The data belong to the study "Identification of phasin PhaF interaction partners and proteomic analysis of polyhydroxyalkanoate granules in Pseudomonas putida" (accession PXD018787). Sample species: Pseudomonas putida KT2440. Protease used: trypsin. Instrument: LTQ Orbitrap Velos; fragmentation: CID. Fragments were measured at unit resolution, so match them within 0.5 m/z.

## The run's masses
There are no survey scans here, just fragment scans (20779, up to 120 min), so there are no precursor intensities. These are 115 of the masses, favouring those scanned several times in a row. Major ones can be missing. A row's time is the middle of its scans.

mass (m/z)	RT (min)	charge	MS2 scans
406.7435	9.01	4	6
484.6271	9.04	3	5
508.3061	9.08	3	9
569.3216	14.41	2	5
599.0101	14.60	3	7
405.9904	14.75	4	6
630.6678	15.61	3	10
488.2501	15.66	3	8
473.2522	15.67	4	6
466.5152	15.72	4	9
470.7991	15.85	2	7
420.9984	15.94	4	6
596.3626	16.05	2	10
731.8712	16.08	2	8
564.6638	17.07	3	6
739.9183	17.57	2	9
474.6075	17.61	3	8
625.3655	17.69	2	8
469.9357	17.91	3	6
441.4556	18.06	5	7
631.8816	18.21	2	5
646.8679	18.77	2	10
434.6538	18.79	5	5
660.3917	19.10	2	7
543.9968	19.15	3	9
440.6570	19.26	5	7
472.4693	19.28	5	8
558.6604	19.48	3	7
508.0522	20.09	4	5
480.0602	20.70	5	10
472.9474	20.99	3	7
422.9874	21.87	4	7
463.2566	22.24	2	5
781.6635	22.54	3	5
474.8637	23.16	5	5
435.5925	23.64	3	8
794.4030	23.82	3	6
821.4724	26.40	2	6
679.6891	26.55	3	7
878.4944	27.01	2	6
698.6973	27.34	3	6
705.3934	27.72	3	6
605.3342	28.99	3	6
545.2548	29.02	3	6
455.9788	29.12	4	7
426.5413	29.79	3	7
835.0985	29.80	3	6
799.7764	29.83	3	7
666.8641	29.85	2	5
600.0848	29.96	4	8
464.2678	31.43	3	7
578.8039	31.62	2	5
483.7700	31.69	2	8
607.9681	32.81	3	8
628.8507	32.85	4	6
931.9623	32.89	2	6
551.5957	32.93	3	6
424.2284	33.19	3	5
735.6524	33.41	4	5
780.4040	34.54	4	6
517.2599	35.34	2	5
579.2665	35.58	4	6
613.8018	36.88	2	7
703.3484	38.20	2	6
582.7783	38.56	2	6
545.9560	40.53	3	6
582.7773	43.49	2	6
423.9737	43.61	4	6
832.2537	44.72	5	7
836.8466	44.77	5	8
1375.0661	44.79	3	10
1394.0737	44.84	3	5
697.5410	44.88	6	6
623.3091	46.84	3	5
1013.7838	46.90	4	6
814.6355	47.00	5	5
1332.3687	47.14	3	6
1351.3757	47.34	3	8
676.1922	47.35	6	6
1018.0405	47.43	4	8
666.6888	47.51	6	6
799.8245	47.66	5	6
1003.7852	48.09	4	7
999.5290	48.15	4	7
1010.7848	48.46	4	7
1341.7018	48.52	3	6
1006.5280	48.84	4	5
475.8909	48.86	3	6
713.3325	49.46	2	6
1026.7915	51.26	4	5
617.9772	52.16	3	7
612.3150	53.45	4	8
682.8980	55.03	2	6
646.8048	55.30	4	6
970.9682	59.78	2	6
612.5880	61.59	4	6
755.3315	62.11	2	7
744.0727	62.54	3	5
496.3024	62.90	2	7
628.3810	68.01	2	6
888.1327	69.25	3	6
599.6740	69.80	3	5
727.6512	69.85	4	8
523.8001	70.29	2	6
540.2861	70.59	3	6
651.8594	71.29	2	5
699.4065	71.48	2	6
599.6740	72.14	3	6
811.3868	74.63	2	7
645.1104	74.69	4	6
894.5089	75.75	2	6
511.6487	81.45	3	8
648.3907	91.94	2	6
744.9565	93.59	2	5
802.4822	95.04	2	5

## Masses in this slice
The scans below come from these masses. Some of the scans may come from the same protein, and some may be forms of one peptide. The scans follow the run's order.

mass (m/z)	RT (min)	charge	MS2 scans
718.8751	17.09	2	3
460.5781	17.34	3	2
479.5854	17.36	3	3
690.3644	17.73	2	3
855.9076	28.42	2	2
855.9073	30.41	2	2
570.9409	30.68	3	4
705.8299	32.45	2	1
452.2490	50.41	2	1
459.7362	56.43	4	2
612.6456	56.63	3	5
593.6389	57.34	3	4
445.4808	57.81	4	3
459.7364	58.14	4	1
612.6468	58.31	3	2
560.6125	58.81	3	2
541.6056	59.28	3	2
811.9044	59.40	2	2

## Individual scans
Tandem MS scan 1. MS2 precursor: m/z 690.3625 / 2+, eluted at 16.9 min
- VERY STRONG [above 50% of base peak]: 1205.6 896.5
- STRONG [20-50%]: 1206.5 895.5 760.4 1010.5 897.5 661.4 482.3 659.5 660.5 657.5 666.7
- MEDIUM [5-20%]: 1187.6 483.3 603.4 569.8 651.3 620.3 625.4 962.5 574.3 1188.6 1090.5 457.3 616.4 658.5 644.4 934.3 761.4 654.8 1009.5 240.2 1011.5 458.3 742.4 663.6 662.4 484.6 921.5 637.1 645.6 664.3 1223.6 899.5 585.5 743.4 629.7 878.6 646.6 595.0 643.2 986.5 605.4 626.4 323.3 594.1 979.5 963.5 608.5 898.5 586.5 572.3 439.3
Ranked matches:
  SSTTSRVSGVKDR (prob. 0.99)
From: Polyhydroxyalkanoate granule-associated protein GA2 (PP_5007, Q88D21)
Peak assignments:
m/z 574.3: y5
m/z 620.3: b6
m/z 661.4: y6
m/z 662.4: y6 isotope
m/z 742.4: y7-H2O
m/z 760.4: y7
m/z 761.4: y7 isotope
m/z 899.5: y8-NH3
m/z 962.5: b10
m/z 963.5: b10 isotope
m/z 986.5: y9-NH3
m/z 1090.5: b11
m/z 1187.6: b12-H2O
m/z 1205.6: y11 or b12

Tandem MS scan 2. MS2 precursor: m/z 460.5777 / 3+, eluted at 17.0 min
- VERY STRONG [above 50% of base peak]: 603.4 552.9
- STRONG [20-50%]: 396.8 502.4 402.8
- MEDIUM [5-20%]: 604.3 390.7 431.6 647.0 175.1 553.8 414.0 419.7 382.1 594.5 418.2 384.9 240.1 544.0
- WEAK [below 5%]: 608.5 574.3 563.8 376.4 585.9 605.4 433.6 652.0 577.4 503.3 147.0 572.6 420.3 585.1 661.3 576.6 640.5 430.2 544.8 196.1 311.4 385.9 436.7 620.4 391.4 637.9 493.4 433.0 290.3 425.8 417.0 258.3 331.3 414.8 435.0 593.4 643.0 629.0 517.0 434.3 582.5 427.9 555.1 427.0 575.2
Ranked matches:
  SSTTSRVSGVKDR (prob. 0.99)
From: Polyhydroxyalkanoate granule-associated protein GA2 (PP_5007, Q88D21)
Peak assignments:
m/z 147.0: a2
m/z 175.1: y1 or b2
m/z 402.8: y11 3+ or b12 3+
m/z 418.2: y3
m/z 431.6: y12 3+
m/z 502.4: y9 2+
m/z 552.9: y10 2+
m/z 574.3: y5
m/z 575.2: y5 isotope
m/z 603.4: y11 2+ or b12 2+
m/z 647.0: y12 2+
m/z 661.3: y6

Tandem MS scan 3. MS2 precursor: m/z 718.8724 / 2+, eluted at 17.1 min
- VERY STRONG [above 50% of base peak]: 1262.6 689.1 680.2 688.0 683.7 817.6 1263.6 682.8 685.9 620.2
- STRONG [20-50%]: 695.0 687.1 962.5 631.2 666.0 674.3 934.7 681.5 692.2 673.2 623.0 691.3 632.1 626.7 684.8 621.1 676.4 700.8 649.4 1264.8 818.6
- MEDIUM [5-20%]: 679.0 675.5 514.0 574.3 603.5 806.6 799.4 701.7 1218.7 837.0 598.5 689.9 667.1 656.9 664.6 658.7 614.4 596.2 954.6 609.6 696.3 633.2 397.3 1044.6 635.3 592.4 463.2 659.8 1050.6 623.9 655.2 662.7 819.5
Ranked matches:
  SSTTSRVSGVK[Carbamidomethyl]DR (prob. 0.35)
  SSTTSRVSGVKD[Carbamidomethyl]R (prob. 0.20)
From: Polyhydroxyalkanoate granule-associated protein GA2 (PP_5007, Q88D21), if the peptide is right
Peak assignments, taking the likeliest candidate:
m/z 574.3: y4
m/z 620.2: b6
m/z 621.1: b6 isotope
m/z 631.2: y5
m/z 962.5: b10
m/z 1262.6: y11
m/z 1263.6: y11 isotope

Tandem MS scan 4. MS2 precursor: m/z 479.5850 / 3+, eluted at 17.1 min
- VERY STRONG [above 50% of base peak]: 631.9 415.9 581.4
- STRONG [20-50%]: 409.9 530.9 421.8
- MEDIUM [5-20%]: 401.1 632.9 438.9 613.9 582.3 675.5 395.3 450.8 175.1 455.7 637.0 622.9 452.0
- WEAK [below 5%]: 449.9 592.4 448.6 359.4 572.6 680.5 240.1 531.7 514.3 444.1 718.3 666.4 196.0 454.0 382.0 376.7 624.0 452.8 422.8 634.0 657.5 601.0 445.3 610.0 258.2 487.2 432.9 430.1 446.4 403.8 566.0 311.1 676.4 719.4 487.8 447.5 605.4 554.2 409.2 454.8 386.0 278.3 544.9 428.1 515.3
Ranked matches:
  SSTTSRVSGVK[Carbamidomethyl]DR (prob. 0.45)
  SSTTSRVSGVKD[Carbamidomethyl]R (prob. 0.25)
From: Polyhydroxyalkanoate granule-associated protein GA2 (PP_5007, Q88D21), if the peptide is right
Peak assignments, taking the likeliest candidate:
m/z 421.8: y11 3+ or b12 3+
m/z 450.8: y12 3+
m/z 530.9: y9 2+
m/z 581.4: y10 2+
m/z 631.9: y11 2+ or b12 2+
m/z 675.5: y12 2+
m/z 718.3: y6

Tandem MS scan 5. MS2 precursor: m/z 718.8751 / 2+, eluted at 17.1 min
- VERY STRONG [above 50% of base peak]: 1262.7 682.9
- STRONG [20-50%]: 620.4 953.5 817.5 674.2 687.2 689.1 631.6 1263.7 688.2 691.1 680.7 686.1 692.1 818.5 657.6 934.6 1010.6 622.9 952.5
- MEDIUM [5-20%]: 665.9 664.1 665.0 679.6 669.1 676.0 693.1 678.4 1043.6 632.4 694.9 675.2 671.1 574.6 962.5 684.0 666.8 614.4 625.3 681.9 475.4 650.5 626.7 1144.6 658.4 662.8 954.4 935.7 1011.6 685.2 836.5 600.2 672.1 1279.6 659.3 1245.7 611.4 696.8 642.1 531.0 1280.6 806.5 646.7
Ranked matches:
  SSTTSRVSGVK[Carbamidomethyl]DR (prob. 0.45)
  SSTTSRVSGVKD[Carbamidomethyl]R (prob. 0.25)
From: Polyhydroxyalkanoate granule-associated protein GA2 (PP_5007, Q88D21), if the peptide is right
Peak assignments, taking the likeliest candidate:
m/z 475.4: y3
m/z 531.0: y9 2+
m/z 620.4: b6
m/z 631.6: y5 or y11 2+
m/z 806.5: b8
m/z 817.5: y7
m/z 818.5: y7 isotope
m/z 934.6: a10
m/z 962.5: b10
m/z 1043.6: y9-NH3
m/z 1144.6: y10-NH3
m/z 1245.7: y11-NH3 or b12-NH3
m/z 1262.7: y11
m/z 1263.7: y11 isotope

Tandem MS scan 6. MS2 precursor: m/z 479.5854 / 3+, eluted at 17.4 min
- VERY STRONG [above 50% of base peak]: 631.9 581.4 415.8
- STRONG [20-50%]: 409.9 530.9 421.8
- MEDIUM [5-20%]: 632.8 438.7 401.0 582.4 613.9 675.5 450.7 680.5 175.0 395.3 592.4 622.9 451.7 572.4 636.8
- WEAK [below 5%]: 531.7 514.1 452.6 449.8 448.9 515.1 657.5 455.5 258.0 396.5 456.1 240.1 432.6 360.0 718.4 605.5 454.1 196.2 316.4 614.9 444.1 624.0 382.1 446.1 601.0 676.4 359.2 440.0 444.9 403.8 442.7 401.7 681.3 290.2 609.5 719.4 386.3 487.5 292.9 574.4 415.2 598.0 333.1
Relative to scan 2, this peptide measures about 57.02 Da heavier. Moved by the same mass, divided by the ion's charge: that scan's y6 to 718.4, y9 2+ to 530.9, y10 2+ to 581.4, y12 2+ to 675.5.
Ranked matches:
  SSTTSRVSGVK[Carbamidomethyl]DR (prob. 0.65)
  SSTTSRVSGVKD[Carbamidomethyl]R (prob. 0.05)
From: Polyhydroxyalkanoate granule-associated protein GA2 (PP_5007, Q88D21), if the peptide is right
Peak assignments, taking the likeliest candidate:
m/z 421.8: y11 3+ or b12 3+
m/z 530.9: y9 2+
m/z 581.4: y10 2+
m/z 631.9: y11 2+ or b12 2+
m/z 675.5: y12 2+
m/z 718.4: y6

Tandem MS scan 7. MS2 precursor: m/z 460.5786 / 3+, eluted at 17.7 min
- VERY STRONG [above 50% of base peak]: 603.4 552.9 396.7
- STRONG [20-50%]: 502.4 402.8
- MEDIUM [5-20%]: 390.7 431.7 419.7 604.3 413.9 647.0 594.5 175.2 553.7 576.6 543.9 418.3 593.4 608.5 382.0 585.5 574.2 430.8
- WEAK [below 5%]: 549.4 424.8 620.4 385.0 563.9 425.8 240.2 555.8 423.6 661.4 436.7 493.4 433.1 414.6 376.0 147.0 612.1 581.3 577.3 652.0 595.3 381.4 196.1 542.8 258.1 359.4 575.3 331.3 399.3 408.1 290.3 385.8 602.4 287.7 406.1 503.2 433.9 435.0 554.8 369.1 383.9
The same precursor as scan 2. Recurring here: scan 2's y3, y6, y9 2+, y10 2+, y12 2+ and y12 3+.
Ranked matches:
  SSTTSRVSGVKDR (prob. 0.99)
From: Polyhydroxyalkanoate granule-associated protein GA2 (PP_5007, Q88D21)
Peak assignments:
m/z 175.2: y1 or b2
m/z 290.3: y2
m/z 396.7: y11-H2O 3+ or b12-H2O 3+
m/z 402.8: y11 3+ or b12 3+
m/z 418.3: y3
m/z 431.7: y12 3+
m/z 502.4: y9 2+
m/z 543.9: y10-H2O 2+
m/z 552.9: y10 2+
m/z 594.5: b12-H2O 2+ or y11-H2O 2+
m/z 603.4: y11 2+ or b12 2+
m/z 620.4: b6
m/z 647.0: y12 2+
m/z 661.4: y6

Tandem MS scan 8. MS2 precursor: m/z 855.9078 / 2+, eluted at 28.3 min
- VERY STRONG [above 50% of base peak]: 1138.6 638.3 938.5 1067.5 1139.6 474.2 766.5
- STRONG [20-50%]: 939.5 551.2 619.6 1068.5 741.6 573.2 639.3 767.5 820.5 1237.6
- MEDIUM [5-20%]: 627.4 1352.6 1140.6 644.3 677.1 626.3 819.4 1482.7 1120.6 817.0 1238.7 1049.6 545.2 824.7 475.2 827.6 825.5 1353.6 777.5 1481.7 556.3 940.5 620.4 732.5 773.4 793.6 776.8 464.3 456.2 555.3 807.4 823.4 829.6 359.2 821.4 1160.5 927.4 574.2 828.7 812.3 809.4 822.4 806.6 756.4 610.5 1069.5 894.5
Ranked matches:
  [Carbamidomethyl]-TAEDVAETAKSSTTSR (prob. 0.80)
From: Polyhydroxyalkanoate granule-associated protein GA2 (PP_5007, Q88D21), if the peptide is right
Peak assignments:
m/z 359.2: b3
m/z 456.2: b4-H2O
m/z 464.3: y4
m/z 474.2: b4
m/z 475.2: b4 isotope
m/z 545.2: a5
m/z 551.2: y5
m/z 555.3: b5-H2O
m/z 573.2: b5
m/z 574.2: b5 isotope
m/z 610.5: y12-H2O 2+
m/z 619.6: y12 2+
m/z 626.3: b6-H2O
m/z 638.3: y6
m/z 639.3: y6 isotope
m/z 644.3: b6
m/z 677.1: y13 2+
m/z 741.6: y14 2+
m/z 766.5: y7
m/z 767.5: y7 isotope
m/z 773.4: b7
m/z 819.4: y8-H2O
m/z 927.4: b9-H2O
m/z 938.5: y9
m/z 939.5: y9 isotope
m/z 1049.6: y10-H2O
m/z 1067.5: y10
m/z 1068.5: y10 isotope
m/z 1120.6: y11-H2O
m/z 1138.6: y11
m/z 1139.6: y11 isotope
m/z 1160.5: b11
m/z 1237.6: y12
m/z 1238.7: y12 isotope
m/z 1352.6: y13
m/z 1353.6: y13 isotope
m/z 1481.7: y14

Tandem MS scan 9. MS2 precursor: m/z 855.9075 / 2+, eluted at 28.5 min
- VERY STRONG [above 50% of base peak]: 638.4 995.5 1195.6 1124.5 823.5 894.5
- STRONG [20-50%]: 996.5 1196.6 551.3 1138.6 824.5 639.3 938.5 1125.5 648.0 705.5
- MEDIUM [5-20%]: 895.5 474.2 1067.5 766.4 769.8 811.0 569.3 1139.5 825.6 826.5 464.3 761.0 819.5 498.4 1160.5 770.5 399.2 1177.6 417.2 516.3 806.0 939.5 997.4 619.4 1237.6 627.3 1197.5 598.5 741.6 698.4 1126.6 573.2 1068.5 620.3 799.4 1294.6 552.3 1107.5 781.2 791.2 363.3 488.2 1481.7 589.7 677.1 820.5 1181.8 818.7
Ranked matches:
  TAEDVAETAK[Carbamidomethyl]SSTTSR (prob. 0.70)
From: Polyhydroxyalkanoate granule-associated protein GA2 (PP_5007, Q88D21), if the peptide is right
Peak assignments:
m/z 363.3: y3
m/z 399.2: b4-H2O
m/z 417.2: b4
m/z 464.3: y4
m/z 488.2: a5
m/z 498.4: y9 2+ or b5-H2O
m/z 516.3: b5
m/z 551.3: y5
m/z 552.3: y5 isotope
m/z 569.3: b6-H2O
m/z 598.5: y11 2+
m/z 638.4: y6
m/z 639.3: y6 isotope
m/z 648.0: y12 2+
m/z 698.4: b7-H2O
m/z 705.5: y13 2+
m/z 761.0: y14-H2O 2+
m/z 769.8: y14 2+
m/z 799.4: b8-H2O
m/z 823.5: y7
m/z 824.5: y7 isotope
m/z 894.5: y8
m/z 895.5: y8 isotope
m/z 995.5: y9
m/z 996.5: y9 isotope
m/z 1107.5: y10-NH3
m/z 1124.5: y10
m/z 1125.5: y10 isotope
m/z 1160.5: b11
m/z 1177.6: y11-H2O
m/z 1195.6: y11
m/z 1196.6: y11 isotope
m/z 1294.6: y12

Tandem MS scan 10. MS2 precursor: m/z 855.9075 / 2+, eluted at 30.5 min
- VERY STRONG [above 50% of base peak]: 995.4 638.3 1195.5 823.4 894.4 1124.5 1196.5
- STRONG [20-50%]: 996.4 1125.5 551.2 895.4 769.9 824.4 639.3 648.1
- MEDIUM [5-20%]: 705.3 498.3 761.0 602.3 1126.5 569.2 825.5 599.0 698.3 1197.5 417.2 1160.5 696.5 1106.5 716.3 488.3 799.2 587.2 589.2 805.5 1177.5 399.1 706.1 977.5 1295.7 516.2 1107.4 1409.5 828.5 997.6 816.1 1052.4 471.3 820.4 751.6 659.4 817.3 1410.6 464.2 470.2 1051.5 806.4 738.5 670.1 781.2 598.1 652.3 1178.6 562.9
Ranked matches:
  TAEDVAETAK[Carbamidomethyl]SSTTSR (prob. 0.90)
From: Polyhydroxyalkanoate granule-associated protein GA2 (PP_5007, Q88D21)
Peak assignments:
m/z 399.1: b4-H2O
m/z 417.2: b4
m/z 464.2: y4
m/z 498.3: b5-H2O or y9 2+
m/z 516.2: b5
m/z 551.2: y5
m/z 562.9: y10 2+
m/z 569.2: b6-H2O
m/z 587.2: b6
m/z 589.2: y11-H2O 2+
m/z 638.3: y6
m/z 639.3: y6 isotope
m/z 648.1: y12 2+
m/z 696.5: y13-H2O 2+
m/z 698.3: b7-H2O
m/z 705.3: y13 2+
m/z 716.3: b7
m/z 761.0: y14-H2O 2+
m/z 769.9: y14 2+
m/z 799.2: b8-H2O
m/z 817.3: b8
m/z 823.4: y7
m/z 824.4: y7 isotope
m/z 894.4: y8
m/z 895.4: y8 isotope
m/z 977.5: y9-H2O
m/z 995.4: y9
m/z 996.4: y9 isotope
m/z 1106.5: y10-H2O
m/z 1124.5: y10
m/z 1125.5: y10 isotope
m/z 1160.5: b11
m/z 1177.5: y11-H2O
m/z 1178.6: y11-H2O isotope
m/z 1195.5: y11
m/z 1196.5: y11 isotope
m/z 1409.5: y13
m/z 1410.6: y13 isotope

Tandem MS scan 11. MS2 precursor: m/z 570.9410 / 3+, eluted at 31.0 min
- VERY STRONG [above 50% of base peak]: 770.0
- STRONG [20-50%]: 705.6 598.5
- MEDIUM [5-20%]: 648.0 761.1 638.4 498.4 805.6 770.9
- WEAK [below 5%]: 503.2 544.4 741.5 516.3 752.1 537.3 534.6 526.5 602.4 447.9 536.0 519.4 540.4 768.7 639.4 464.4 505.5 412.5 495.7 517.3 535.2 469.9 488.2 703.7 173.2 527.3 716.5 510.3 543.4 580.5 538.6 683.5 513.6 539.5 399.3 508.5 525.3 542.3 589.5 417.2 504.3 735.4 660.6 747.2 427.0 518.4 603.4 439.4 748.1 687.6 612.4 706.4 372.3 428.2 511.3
Same neutral mass as scan 10, at another charge. Recurring here: that scan's b5, y4, y6, y12 2+, y13 2+ and y14 2+.
Ranked matches:
  TAEDVAETAK[Carbamidomethyl]SSTTSR (prob. 0.60)
  TAEDVAE[Carbamidomethyl]TAKSSTTSR (prob. 0.15)
From: Polyhydroxyalkanoate granule-associated protein GA2 (PP_5007, Q88D21), if the peptide is right
Peak assignments, taking the likeliest candidate:
m/z 173.2: b2
m/z 447.9: y8 2+
m/z 464.4: y4
m/z 516.3: b5
m/z 598.5: y11 2+
m/z 638.4: y6
m/z 639.4: y6 isotope
m/z 648.0: y12 2+
m/z 705.6: y13 2+
m/z 761.1: y14-H2O 2+
m/z 770.0: y14 2+

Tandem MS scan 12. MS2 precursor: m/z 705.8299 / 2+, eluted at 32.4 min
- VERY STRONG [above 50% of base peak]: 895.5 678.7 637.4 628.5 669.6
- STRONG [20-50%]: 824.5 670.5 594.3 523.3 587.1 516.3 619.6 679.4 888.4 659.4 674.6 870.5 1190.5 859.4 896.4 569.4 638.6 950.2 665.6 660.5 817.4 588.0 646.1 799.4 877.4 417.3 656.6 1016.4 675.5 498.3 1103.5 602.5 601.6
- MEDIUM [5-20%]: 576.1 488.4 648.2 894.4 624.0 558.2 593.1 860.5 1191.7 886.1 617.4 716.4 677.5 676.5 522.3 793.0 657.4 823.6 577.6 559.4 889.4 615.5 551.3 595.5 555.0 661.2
Relative to scan 10, this peptide measures about 300.16 Da lighter. Recurring here: that scan's b4, b5, b6, b7 and b8. Shifted by that mass: that scan's y7 to 523.3 (y5 here), y8 to 594.3 (y6 here), y10 to 824.5 (y8 here), y11 to 895.5 (y9 here).
Ranked matches:
  TAEDVAETAKSSTT (prob. 0.99)
From: Polyhydroxyalkanoate granule-associated protein GA2 (PP_5007, Q88D21)
Peak assignments:
m/z 417.3: b4
m/z 498.3: b5-H2O
m/z 516.3: b5
m/z 523.3: y5
m/z 587.1: b6
m/z 594.3: y6
m/z 716.4: b7
m/z 799.4: b8-H2O
m/z 817.4: b8
m/z 824.5: y8
m/z 870.5: b9-H2O
m/z 877.4: y9-H2O
m/z 888.4: b9
m/z 889.4: b9 isotope
m/z 895.5: y9
m/z 896.4: y9 isotope
m/z 1016.4: b10
m/z 1103.5: b11
m/z 1190.5: b12

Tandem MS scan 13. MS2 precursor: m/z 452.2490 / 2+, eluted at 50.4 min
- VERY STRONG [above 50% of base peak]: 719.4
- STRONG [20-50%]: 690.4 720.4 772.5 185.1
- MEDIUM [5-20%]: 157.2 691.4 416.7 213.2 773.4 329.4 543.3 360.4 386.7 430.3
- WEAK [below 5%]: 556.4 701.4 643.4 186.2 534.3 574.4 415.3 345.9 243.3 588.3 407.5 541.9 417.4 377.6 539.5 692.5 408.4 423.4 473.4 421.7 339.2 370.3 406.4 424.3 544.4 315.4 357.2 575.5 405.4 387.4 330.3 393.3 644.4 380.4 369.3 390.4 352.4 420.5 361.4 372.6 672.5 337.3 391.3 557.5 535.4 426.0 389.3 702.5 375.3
Ranked matches:
  ALGKWSEL (prob. 0.99)
From: Polyhydroxyalkanoate granule-associated protein GA2 (PP_5007, Q88D21)
Peak assignments:
m/z 157.2: a2
m/z 185.1: b2
m/z 243.3: y2-H2O
m/z 370.3: b4
m/z 416.7: y7 2+
m/z 534.3: y4
m/z 535.4: y4 isotope
m/z 556.4: b5
m/z 557.5: b5 isotope
m/z 643.4: b6
m/z 701.4: y6-H2O
m/z 702.5: y6-H2O isotope
m/z 719.4: y6
m/z 720.4: y6 isotope
m/z 772.5: b7
m/z 773.4: b7 isotope

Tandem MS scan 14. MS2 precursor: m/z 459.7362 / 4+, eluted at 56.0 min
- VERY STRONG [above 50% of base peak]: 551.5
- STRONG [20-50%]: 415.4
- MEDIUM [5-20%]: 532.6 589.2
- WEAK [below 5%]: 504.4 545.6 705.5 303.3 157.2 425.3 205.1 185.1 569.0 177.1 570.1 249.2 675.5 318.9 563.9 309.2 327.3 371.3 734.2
Ranked matches:
  ALGK[Carbamidomethyl]WSELEEAFDKR (prob. 0.35)
  [Carbamidomethyl]-ALGKWSELEEAFDKR (prob. 0.15)
  ALGKWSE[Carbamidomethyl]LEEAFDKR (prob. 0.15)
From: Polyhydroxyalkanoate granule-associated protein GA2 (PP_5007, Q88D21), if the peptide is right
Peak assignments, taking the likeliest candidate:
m/z 303.3: y2
m/z 415.4: b7 2+
m/z 504.4: y8 2+
m/z 532.6: y12 3+
m/z 551.5: y13 3+
m/z 589.2: y14 3+
m/z 705.5: y11 2+

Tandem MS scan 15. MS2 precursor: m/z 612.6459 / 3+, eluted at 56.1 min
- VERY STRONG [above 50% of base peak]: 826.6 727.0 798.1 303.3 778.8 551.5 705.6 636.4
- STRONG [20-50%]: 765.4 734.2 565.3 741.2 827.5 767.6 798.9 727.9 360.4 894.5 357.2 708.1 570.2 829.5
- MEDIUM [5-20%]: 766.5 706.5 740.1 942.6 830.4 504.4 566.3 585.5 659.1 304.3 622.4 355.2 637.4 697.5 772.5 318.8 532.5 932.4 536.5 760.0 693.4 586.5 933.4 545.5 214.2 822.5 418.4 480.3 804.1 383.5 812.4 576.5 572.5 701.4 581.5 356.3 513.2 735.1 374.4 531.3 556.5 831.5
Ranked matches:
  ALGKWSE[Carbamidomethyl]LEEAFDKR (prob. 0.40)
  ALGK[Carbamidomethyl]WSELEEAFDKR (prob. 0.20)
  [Carbamidomethyl]-ALGKWSELEEAFDKR (prob. 0.15)
From: Polyhydroxyalkanoate granule-associated protein GA2 (PP_5007, Q88D21), if the peptide is right
Peak assignments, taking the likeliest candidate:
m/z 214.2: a3
m/z 303.3: y2
m/z 318.8: y5 2+
m/z 418.4: y3
m/z 504.4: y8 2+
m/z 536.5: b9 2+
m/z 551.5: y13 3+
m/z 565.3: y4
m/z 566.3: y4 isotope
m/z 636.4: y5
m/z 637.4: y5 isotope
m/z 734.2: y11 2+
m/z 765.4: y6
m/z 766.5: y6 isotope
m/z 767.6: b13 2+
m/z 798.1: y12 2+
m/z 822.5: b14-H2O 2+
m/z 826.6: y13 2+
m/z 829.5: b7
m/z 894.5: y7
m/z 942.6: b8

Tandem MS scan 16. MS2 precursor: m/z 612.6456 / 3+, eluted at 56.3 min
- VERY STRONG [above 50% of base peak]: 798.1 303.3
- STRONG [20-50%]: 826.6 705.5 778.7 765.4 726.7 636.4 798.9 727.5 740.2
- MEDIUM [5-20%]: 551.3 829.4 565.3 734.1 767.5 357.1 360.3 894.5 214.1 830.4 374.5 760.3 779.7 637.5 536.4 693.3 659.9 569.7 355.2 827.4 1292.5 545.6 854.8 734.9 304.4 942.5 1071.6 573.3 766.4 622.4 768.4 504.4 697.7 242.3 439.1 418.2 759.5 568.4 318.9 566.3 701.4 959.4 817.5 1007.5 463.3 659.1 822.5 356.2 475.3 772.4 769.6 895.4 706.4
Ranked matches:
  [Carbamidomethyl]-ALGKWSELEEAFDKR (prob. 0.35)
  ALGK[Carbamidomethyl]WSELEEAFDKR (prob. 0.30)
  ALGKWSE[Carbamidomethyl]LEEAFDKR (prob. 0.15)
From: Polyhydroxyalkanoate granule-associated protein GA2 (PP_5007, Q88D21), if the peptide is right
Peak assignments, taking the likeliest candidate:
m/z 214.1: b4 2+ or a2
m/z 242.3: b2
m/z 303.3: y2
m/z 318.9: y5 2+
m/z 418.2: y3
m/z 504.4: y8 2+
m/z 536.4: b9 2+
m/z 565.3: y4
m/z 566.3: y4 isotope
m/z 636.4: y5
m/z 637.5: y5 isotope
m/z 705.5: y11 2+
m/z 765.4: y6
m/z 766.4: y6 isotope
m/z 767.5: b13 2+
m/z 798.1: y13 2+
m/z 822.5: b14-H2O 2+
m/z 829.4: b7
m/z 830.4: b7 isotope
m/z 854.8: y14 2+
m/z 894.5: y7
m/z 895.4: y7 isotope
m/z 942.5: b8
m/z 1007.5: y8
m/z 1071.6: b9

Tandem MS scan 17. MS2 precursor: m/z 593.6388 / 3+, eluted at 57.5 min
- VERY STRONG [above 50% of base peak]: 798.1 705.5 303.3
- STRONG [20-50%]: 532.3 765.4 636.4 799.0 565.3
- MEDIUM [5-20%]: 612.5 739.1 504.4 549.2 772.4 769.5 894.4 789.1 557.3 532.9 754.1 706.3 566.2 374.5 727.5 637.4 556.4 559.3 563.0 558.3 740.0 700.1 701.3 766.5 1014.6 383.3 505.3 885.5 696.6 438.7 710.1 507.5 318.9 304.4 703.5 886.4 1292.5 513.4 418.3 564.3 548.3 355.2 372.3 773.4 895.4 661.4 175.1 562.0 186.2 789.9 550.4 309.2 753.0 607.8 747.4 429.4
Ranked matches:
  ALGKWSELEEAFDKR (prob. 0.99)
From: Polyhydroxyalkanoate granule-associated protein GA2 (PP_5007, Q88D21)
Peak assignments:
m/z 175.1: y1
m/z 303.3: y2
m/z 318.9: y5 2+
m/z 383.3: y6 2+
m/z 418.3: y3
m/z 438.7: y7-H2O 2+
m/z 504.4: y8 2+
m/z 513.4: y12 3+
m/z 532.3: y13 3+
m/z 548.3: y4-NH3
m/z 556.4: b5
m/z 565.3: y4
m/z 607.8: b11 2+
m/z 612.5: y10 2+
m/z 636.4: y5
m/z 637.4: y5 isotope
m/z 705.5: y11 2+
m/z 739.1: b13 2+
m/z 747.4: y6-H2O
m/z 765.4: y6
m/z 766.5: y6 isotope
m/z 769.5: y12 2+
m/z 772.4: b7
m/z 773.4: b7 isotope
m/z 789.1: y13-H2O 2+
m/z 798.1: y13 2+
m/z 885.5: b8
m/z 894.4: y7
m/z 895.4: y7 isotope
m/z 1014.6: b9

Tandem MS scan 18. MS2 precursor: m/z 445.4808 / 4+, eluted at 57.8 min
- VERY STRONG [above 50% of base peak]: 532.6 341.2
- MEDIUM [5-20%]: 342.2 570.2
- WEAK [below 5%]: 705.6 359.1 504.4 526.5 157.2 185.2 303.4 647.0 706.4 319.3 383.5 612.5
Same neutral mass as scan 17, in a different charge state and at about the same time. Shared peaks include that scan's y8 2+, y11 2+ and y13 3+.
Ranked matches:
  ALGKWSELEEAFDKR (prob. 0.99)
From: Polyhydroxyalkanoate granule-associated protein GA2 (PP_5007, Q88D21)
Peak assignments:
m/z 185.2: b2
m/z 504.4: y8 2+
m/z 532.6: y13 3+
m/z 570.2: y14 3+
m/z 705.6: y11 2+

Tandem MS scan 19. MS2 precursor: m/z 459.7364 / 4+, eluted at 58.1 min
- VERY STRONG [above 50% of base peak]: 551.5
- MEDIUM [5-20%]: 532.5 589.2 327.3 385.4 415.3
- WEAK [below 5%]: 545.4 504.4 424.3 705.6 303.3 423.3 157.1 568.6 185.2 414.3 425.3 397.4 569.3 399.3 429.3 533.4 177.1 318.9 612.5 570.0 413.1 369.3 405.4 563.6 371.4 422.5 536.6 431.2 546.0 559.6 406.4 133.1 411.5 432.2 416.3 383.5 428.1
Compared with scan 17, this peptide measures about 57.02 Da heavier. Shared peaks include scan 17's y2, y8 2+ and y11 2+. Shifted by that mass, divided by the ion's charge: scan 17's y12 3+ to 532.5, y13 3+ to 551.5.
Ranked matches:
  ALGK[Carbamidomethyl]WSELEEAFDKR (prob. 0.60)
  [Carbamidomethyl]-ALGKWSELEEAFDKR (prob. 0.20)
From: Polyhydroxyalkanoate granule-associated protein GA2 (PP_5007, Q88D21), if the peptide is right
Peak assignments, taking the likeliest candidate:
m/z 185.2: b2
m/z 303.3: y2
m/z 415.3: b7 2+
m/z 504.4: y8 2+
m/z 532.5: y12 3+
m/z 551.5: y13 3+
m/z 589.2: y14 3+
m/z 705.6: y11 2+

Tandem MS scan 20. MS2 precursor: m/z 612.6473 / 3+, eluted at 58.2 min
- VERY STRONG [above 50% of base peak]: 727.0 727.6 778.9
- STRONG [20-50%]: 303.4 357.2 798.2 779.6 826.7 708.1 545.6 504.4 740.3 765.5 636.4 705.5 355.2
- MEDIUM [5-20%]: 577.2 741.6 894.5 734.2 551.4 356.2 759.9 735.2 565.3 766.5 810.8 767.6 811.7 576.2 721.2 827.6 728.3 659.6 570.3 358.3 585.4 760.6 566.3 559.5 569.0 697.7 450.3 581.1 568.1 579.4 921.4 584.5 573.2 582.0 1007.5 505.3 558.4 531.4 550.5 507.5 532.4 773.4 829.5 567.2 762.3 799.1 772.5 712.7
Ranked matches:
  ALGK[Carbamidomethyl]WSELEEAFDKR (prob. 0.40)
  [Carbamidomethyl]-ALGKWSELEEAFDKR (prob. 0.20)
  ALGKWSE[Carbamidomethyl]LEEAFDKR (prob. 0.10)
From: Polyhydroxyalkanoate granule-associated protein GA2 (PP_5007, Q88D21), if the peptide is right
Peak assignments, taking the likeliest candidate:
m/z 303.4: y2
m/z 504.4: y8 2+
m/z 565.3: y4
m/z 569.0: y9 2+
m/z 636.4: y5
m/z 705.5: y11 2+
m/z 765.5: y6
m/z 798.2: y12 2+
m/z 826.7: y13 2+
m/z 829.5: b7
m/z 894.5: y7
m/z 1007.5: y8

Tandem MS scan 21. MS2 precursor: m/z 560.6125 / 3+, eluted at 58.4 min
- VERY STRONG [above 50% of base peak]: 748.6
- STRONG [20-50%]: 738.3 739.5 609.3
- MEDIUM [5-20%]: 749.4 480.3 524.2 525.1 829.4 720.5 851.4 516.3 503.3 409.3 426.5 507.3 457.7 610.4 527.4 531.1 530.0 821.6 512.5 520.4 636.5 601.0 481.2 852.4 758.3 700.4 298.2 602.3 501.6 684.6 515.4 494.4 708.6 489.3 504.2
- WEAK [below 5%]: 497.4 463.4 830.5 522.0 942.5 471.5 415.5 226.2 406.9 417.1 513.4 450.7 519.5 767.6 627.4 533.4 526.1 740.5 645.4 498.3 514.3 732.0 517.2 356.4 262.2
Ranked matches:
  ALGK[Carbamidomethyl]WSELEEAFDK (prob. 0.60)
  ALGKWSE[Carbamidomethyl]LEEAFDK (prob. 0.05)
  [Carbamidomethyl]-ALGKWSELEEAFDK (prob. 0.05)
From: Polyhydroxyalkanoate granule-associated protein GA2 (PP_5007, Q88D21), if the peptide is right
Peak assignments, taking the likeliest candidate:
m/z 262.2: y2
m/z 409.3: y3 or b4-H2O
m/z 426.5: y7 2+
m/z 480.3: y4
m/z 481.2: y4 isotope
m/z 609.3: y5
m/z 610.4: y5 isotope
m/z 700.4: b6
m/z 738.3: y6
m/z 748.6: y12 2+
m/z 829.4: b7
m/z 830.5: b7 isotope
m/z 851.4: y7
m/z 852.4: y7 isotope
m/z 942.5: b8

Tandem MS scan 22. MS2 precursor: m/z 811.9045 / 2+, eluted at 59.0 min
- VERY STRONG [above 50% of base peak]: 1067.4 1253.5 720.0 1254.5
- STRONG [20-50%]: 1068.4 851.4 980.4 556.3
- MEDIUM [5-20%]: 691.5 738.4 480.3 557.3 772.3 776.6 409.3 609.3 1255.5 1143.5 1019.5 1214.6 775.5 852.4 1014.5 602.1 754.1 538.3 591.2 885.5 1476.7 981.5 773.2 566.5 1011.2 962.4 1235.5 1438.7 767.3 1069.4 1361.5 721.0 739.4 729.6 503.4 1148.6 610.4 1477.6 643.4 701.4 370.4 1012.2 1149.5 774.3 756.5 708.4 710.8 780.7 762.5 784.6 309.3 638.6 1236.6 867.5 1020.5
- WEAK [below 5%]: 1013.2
Against scan 17, the neutral mass is about 156.10 Da lighter. The peaks in common include scan 17's b5, b7, b8 and b9. Shifted by that mass, divided by the ion's charge: that scan's y4 to 409.3 (y3 here), y5 to 480.3 (y4 here), y6 to 609.3 (y5 here), y7 to 738.4 (y6 here), y12 2+ to 691.5 (y11 2+ here).
Ranked matches:
  ALGKWSELEEAFDK (prob. 0.99)
From: Polyhydroxyalkanoate granule-associated protein GA2 (PP_5007, Q88D21)
Peak assignments:
m/z 370.4: b4
m/z 409.3: y3
m/z 480.3: y4
m/z 538.3: b5-H2O
m/z 556.3: b5
m/z 591.2: y5-H2O
m/z 609.3: y5
m/z 610.4: y5 isotope
m/z 643.4: b6
m/z 691.5: y11 2+
m/z 720.0: y12 2+
m/z 738.4: y6
m/z 739.4: y6 isotope
m/z 772.3: b7
m/z 773.2: b7 isotope
m/z 776.6: y13 2+
m/z 851.4: y7
m/z 852.4: y7 isotope
m/z 867.5: b8-H2O
m/z 885.5: b8
m/z 962.4: y8-H2O
m/z 980.4: y8
m/z 981.5: y8 isotope
m/z 1014.5: b9
m/z 1067.4: y9
m/z 1068.4: y9 isotope
m/z 1143.5: b10
m/z 1214.6: b11
m/z 1235.5: y10-H2O
m/z 1253.5: y10
m/z 1254.5: y10 isotope
m/z 1361.5: b12
m/z 1438.7: y12
m/z 1476.7: b13
m/z 1477.6: b13 isotope

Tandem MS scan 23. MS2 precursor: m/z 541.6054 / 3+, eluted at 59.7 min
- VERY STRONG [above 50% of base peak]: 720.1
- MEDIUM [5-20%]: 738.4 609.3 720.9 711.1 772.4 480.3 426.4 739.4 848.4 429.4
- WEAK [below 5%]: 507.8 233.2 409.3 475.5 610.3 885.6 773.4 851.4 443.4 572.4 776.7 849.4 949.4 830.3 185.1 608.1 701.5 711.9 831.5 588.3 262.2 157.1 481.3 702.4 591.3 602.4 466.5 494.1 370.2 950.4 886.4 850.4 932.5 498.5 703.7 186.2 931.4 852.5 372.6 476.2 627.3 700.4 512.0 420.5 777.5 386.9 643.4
Same neutral mass as scan 22, in a different charge state. Recurring here: scan 22's b8, y3, y4, y5, y6, y7, y12 2+ and y13 2+.
Ranked matches:
  ALGKWSELEEAFDK (prob. 0.99)
From: Polyhydroxyalkanoate granule-associated protein GA2 (PP_5007, Q88D21)
Peak assignments:
m/z 157.1: a2
m/z 185.1: b2
m/z 262.2: y2
m/z 409.3: y3
m/z 426.4: y7 2+
m/z 443.4: b8 2+
m/z 480.3: y4
m/z 481.3: y4 isotope
m/z 507.8: b9 2+
m/z 572.4: b10 2+
m/z 609.3: y5
m/z 610.3: y5 isotope
m/z 711.1: y12-H2O 2+
m/z 720.1: y12 2+
m/z 738.4: y6
m/z 739.4: y6 isotope
m/z 772.4: b7
m/z 773.4: b7 isotope
m/z 776.7: y13 2+
m/z 851.4: y7
m/z 852.5: y7 isotope
m/z 885.6: b8
m/z 886.4: b8 isotope

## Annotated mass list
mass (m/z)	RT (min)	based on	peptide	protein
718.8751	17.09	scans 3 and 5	SSTTSRVSGVK[Carbamidomethyl]DR (only a guess)	Polyhydroxyalkanoate granule-associated protein GA2 (Q88D21), if the peptide is right
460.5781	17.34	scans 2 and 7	SSTTSRVSGVKDR	Polyhydroxyalkanoate granule-associated protein GA2 (Q88D21)
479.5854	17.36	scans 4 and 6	SSTTSRVSGVK[Carbamidomethyl]DR (uncertain)	Polyhydroxyalkanoate granule-associated protein GA2 (Q88D21), if the peptide is right
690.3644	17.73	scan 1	SSTTSRVSGVKDR	Polyhydroxyalkanoate granule-associated protein GA2 (Q88D21)
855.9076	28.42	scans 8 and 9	[Carbamidomethyl]-TAEDVAETAKSSTTSR (uncertain)	Polyhydroxyalkanoate granule-associated protein GA2 (Q88D21), if the peptide is right
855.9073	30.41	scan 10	TAEDVAETAK[Carbamidomethyl]SSTTSR	Polyhydroxyalkanoate granule-associated protein GA2 (Q88D21)
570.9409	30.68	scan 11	TAEDVAETAK[Carbamidomethyl]SSTTSR (uncertain)	Polyhydroxyalkanoate granule-associated protein GA2 (Q88D21), if the peptide is right
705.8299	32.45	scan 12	TAEDVAETAKSSTT	Polyhydroxyalkanoate granule-associated protein GA2 (Q88D21)
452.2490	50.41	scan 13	ALGKWSEL	Polyhydroxyalkanoate granule-associated protein GA2 (Q88D21)
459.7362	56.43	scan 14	ALGK[Carbamidomethyl]WSELEEAFDKR (only a guess)	Polyhydroxyalkanoate granule-associated protein GA2 (Q88D21), if the peptide is right
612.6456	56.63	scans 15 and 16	ALGKWSE[Carbamidomethyl]LEEAFDKR (only a guess)	Polyhydroxyalkanoate granule-associated protein GA2 (Q88D21), if the peptide is right
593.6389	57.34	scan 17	ALGKWSELEEAFDKR	Polyhydroxyalkanoate granule-associated protein GA2 (Q88D21)
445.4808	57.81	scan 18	ALGKWSELEEAFDKR	Polyhydroxyalkanoate granule-associated protein GA2 (Q88D21)
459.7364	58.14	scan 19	ALGK[Carbamidomethyl]WSELEEAFDKR (uncertain)	Polyhydroxyalkanoate granule-associated protein GA2 (Q88D21), if the peptide is right
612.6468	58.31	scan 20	ALGK[Carbamidomethyl]WSELEEAFDKR (only a guess)	Polyhydroxyalkanoate granule-associated protein GA2 (Q88D21), if the peptide is right
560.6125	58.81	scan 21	ALGK[Carbamidomethyl]WSELEEAFDK (uncertain)	Polyhydroxyalkanoate granule-associated protein GA2 (Q88D21), if the peptide is right
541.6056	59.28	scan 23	ALGKWSELEEAFDK	Polyhydroxyalkanoate granule-associated protein GA2 (Q88D21)
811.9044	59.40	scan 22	ALGKWSELEEAFDK	Polyhydroxyalkanoate granule-associated protein GA2 (Q88D21)

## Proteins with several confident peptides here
- Scans 1, 2, 7, 10, 12, 13, 17, 18, 22 and 23: 6 peptides of Polyhydroxyalkanoate granule-associated protein GA2 (PP_5007, Q88D21). These scans cover residues 61-98 of its 261 residues. Scans 3, 4, 5, 6, 8, 9, 11, 14, 15, 16, 19, 20 and 21 may belong here too.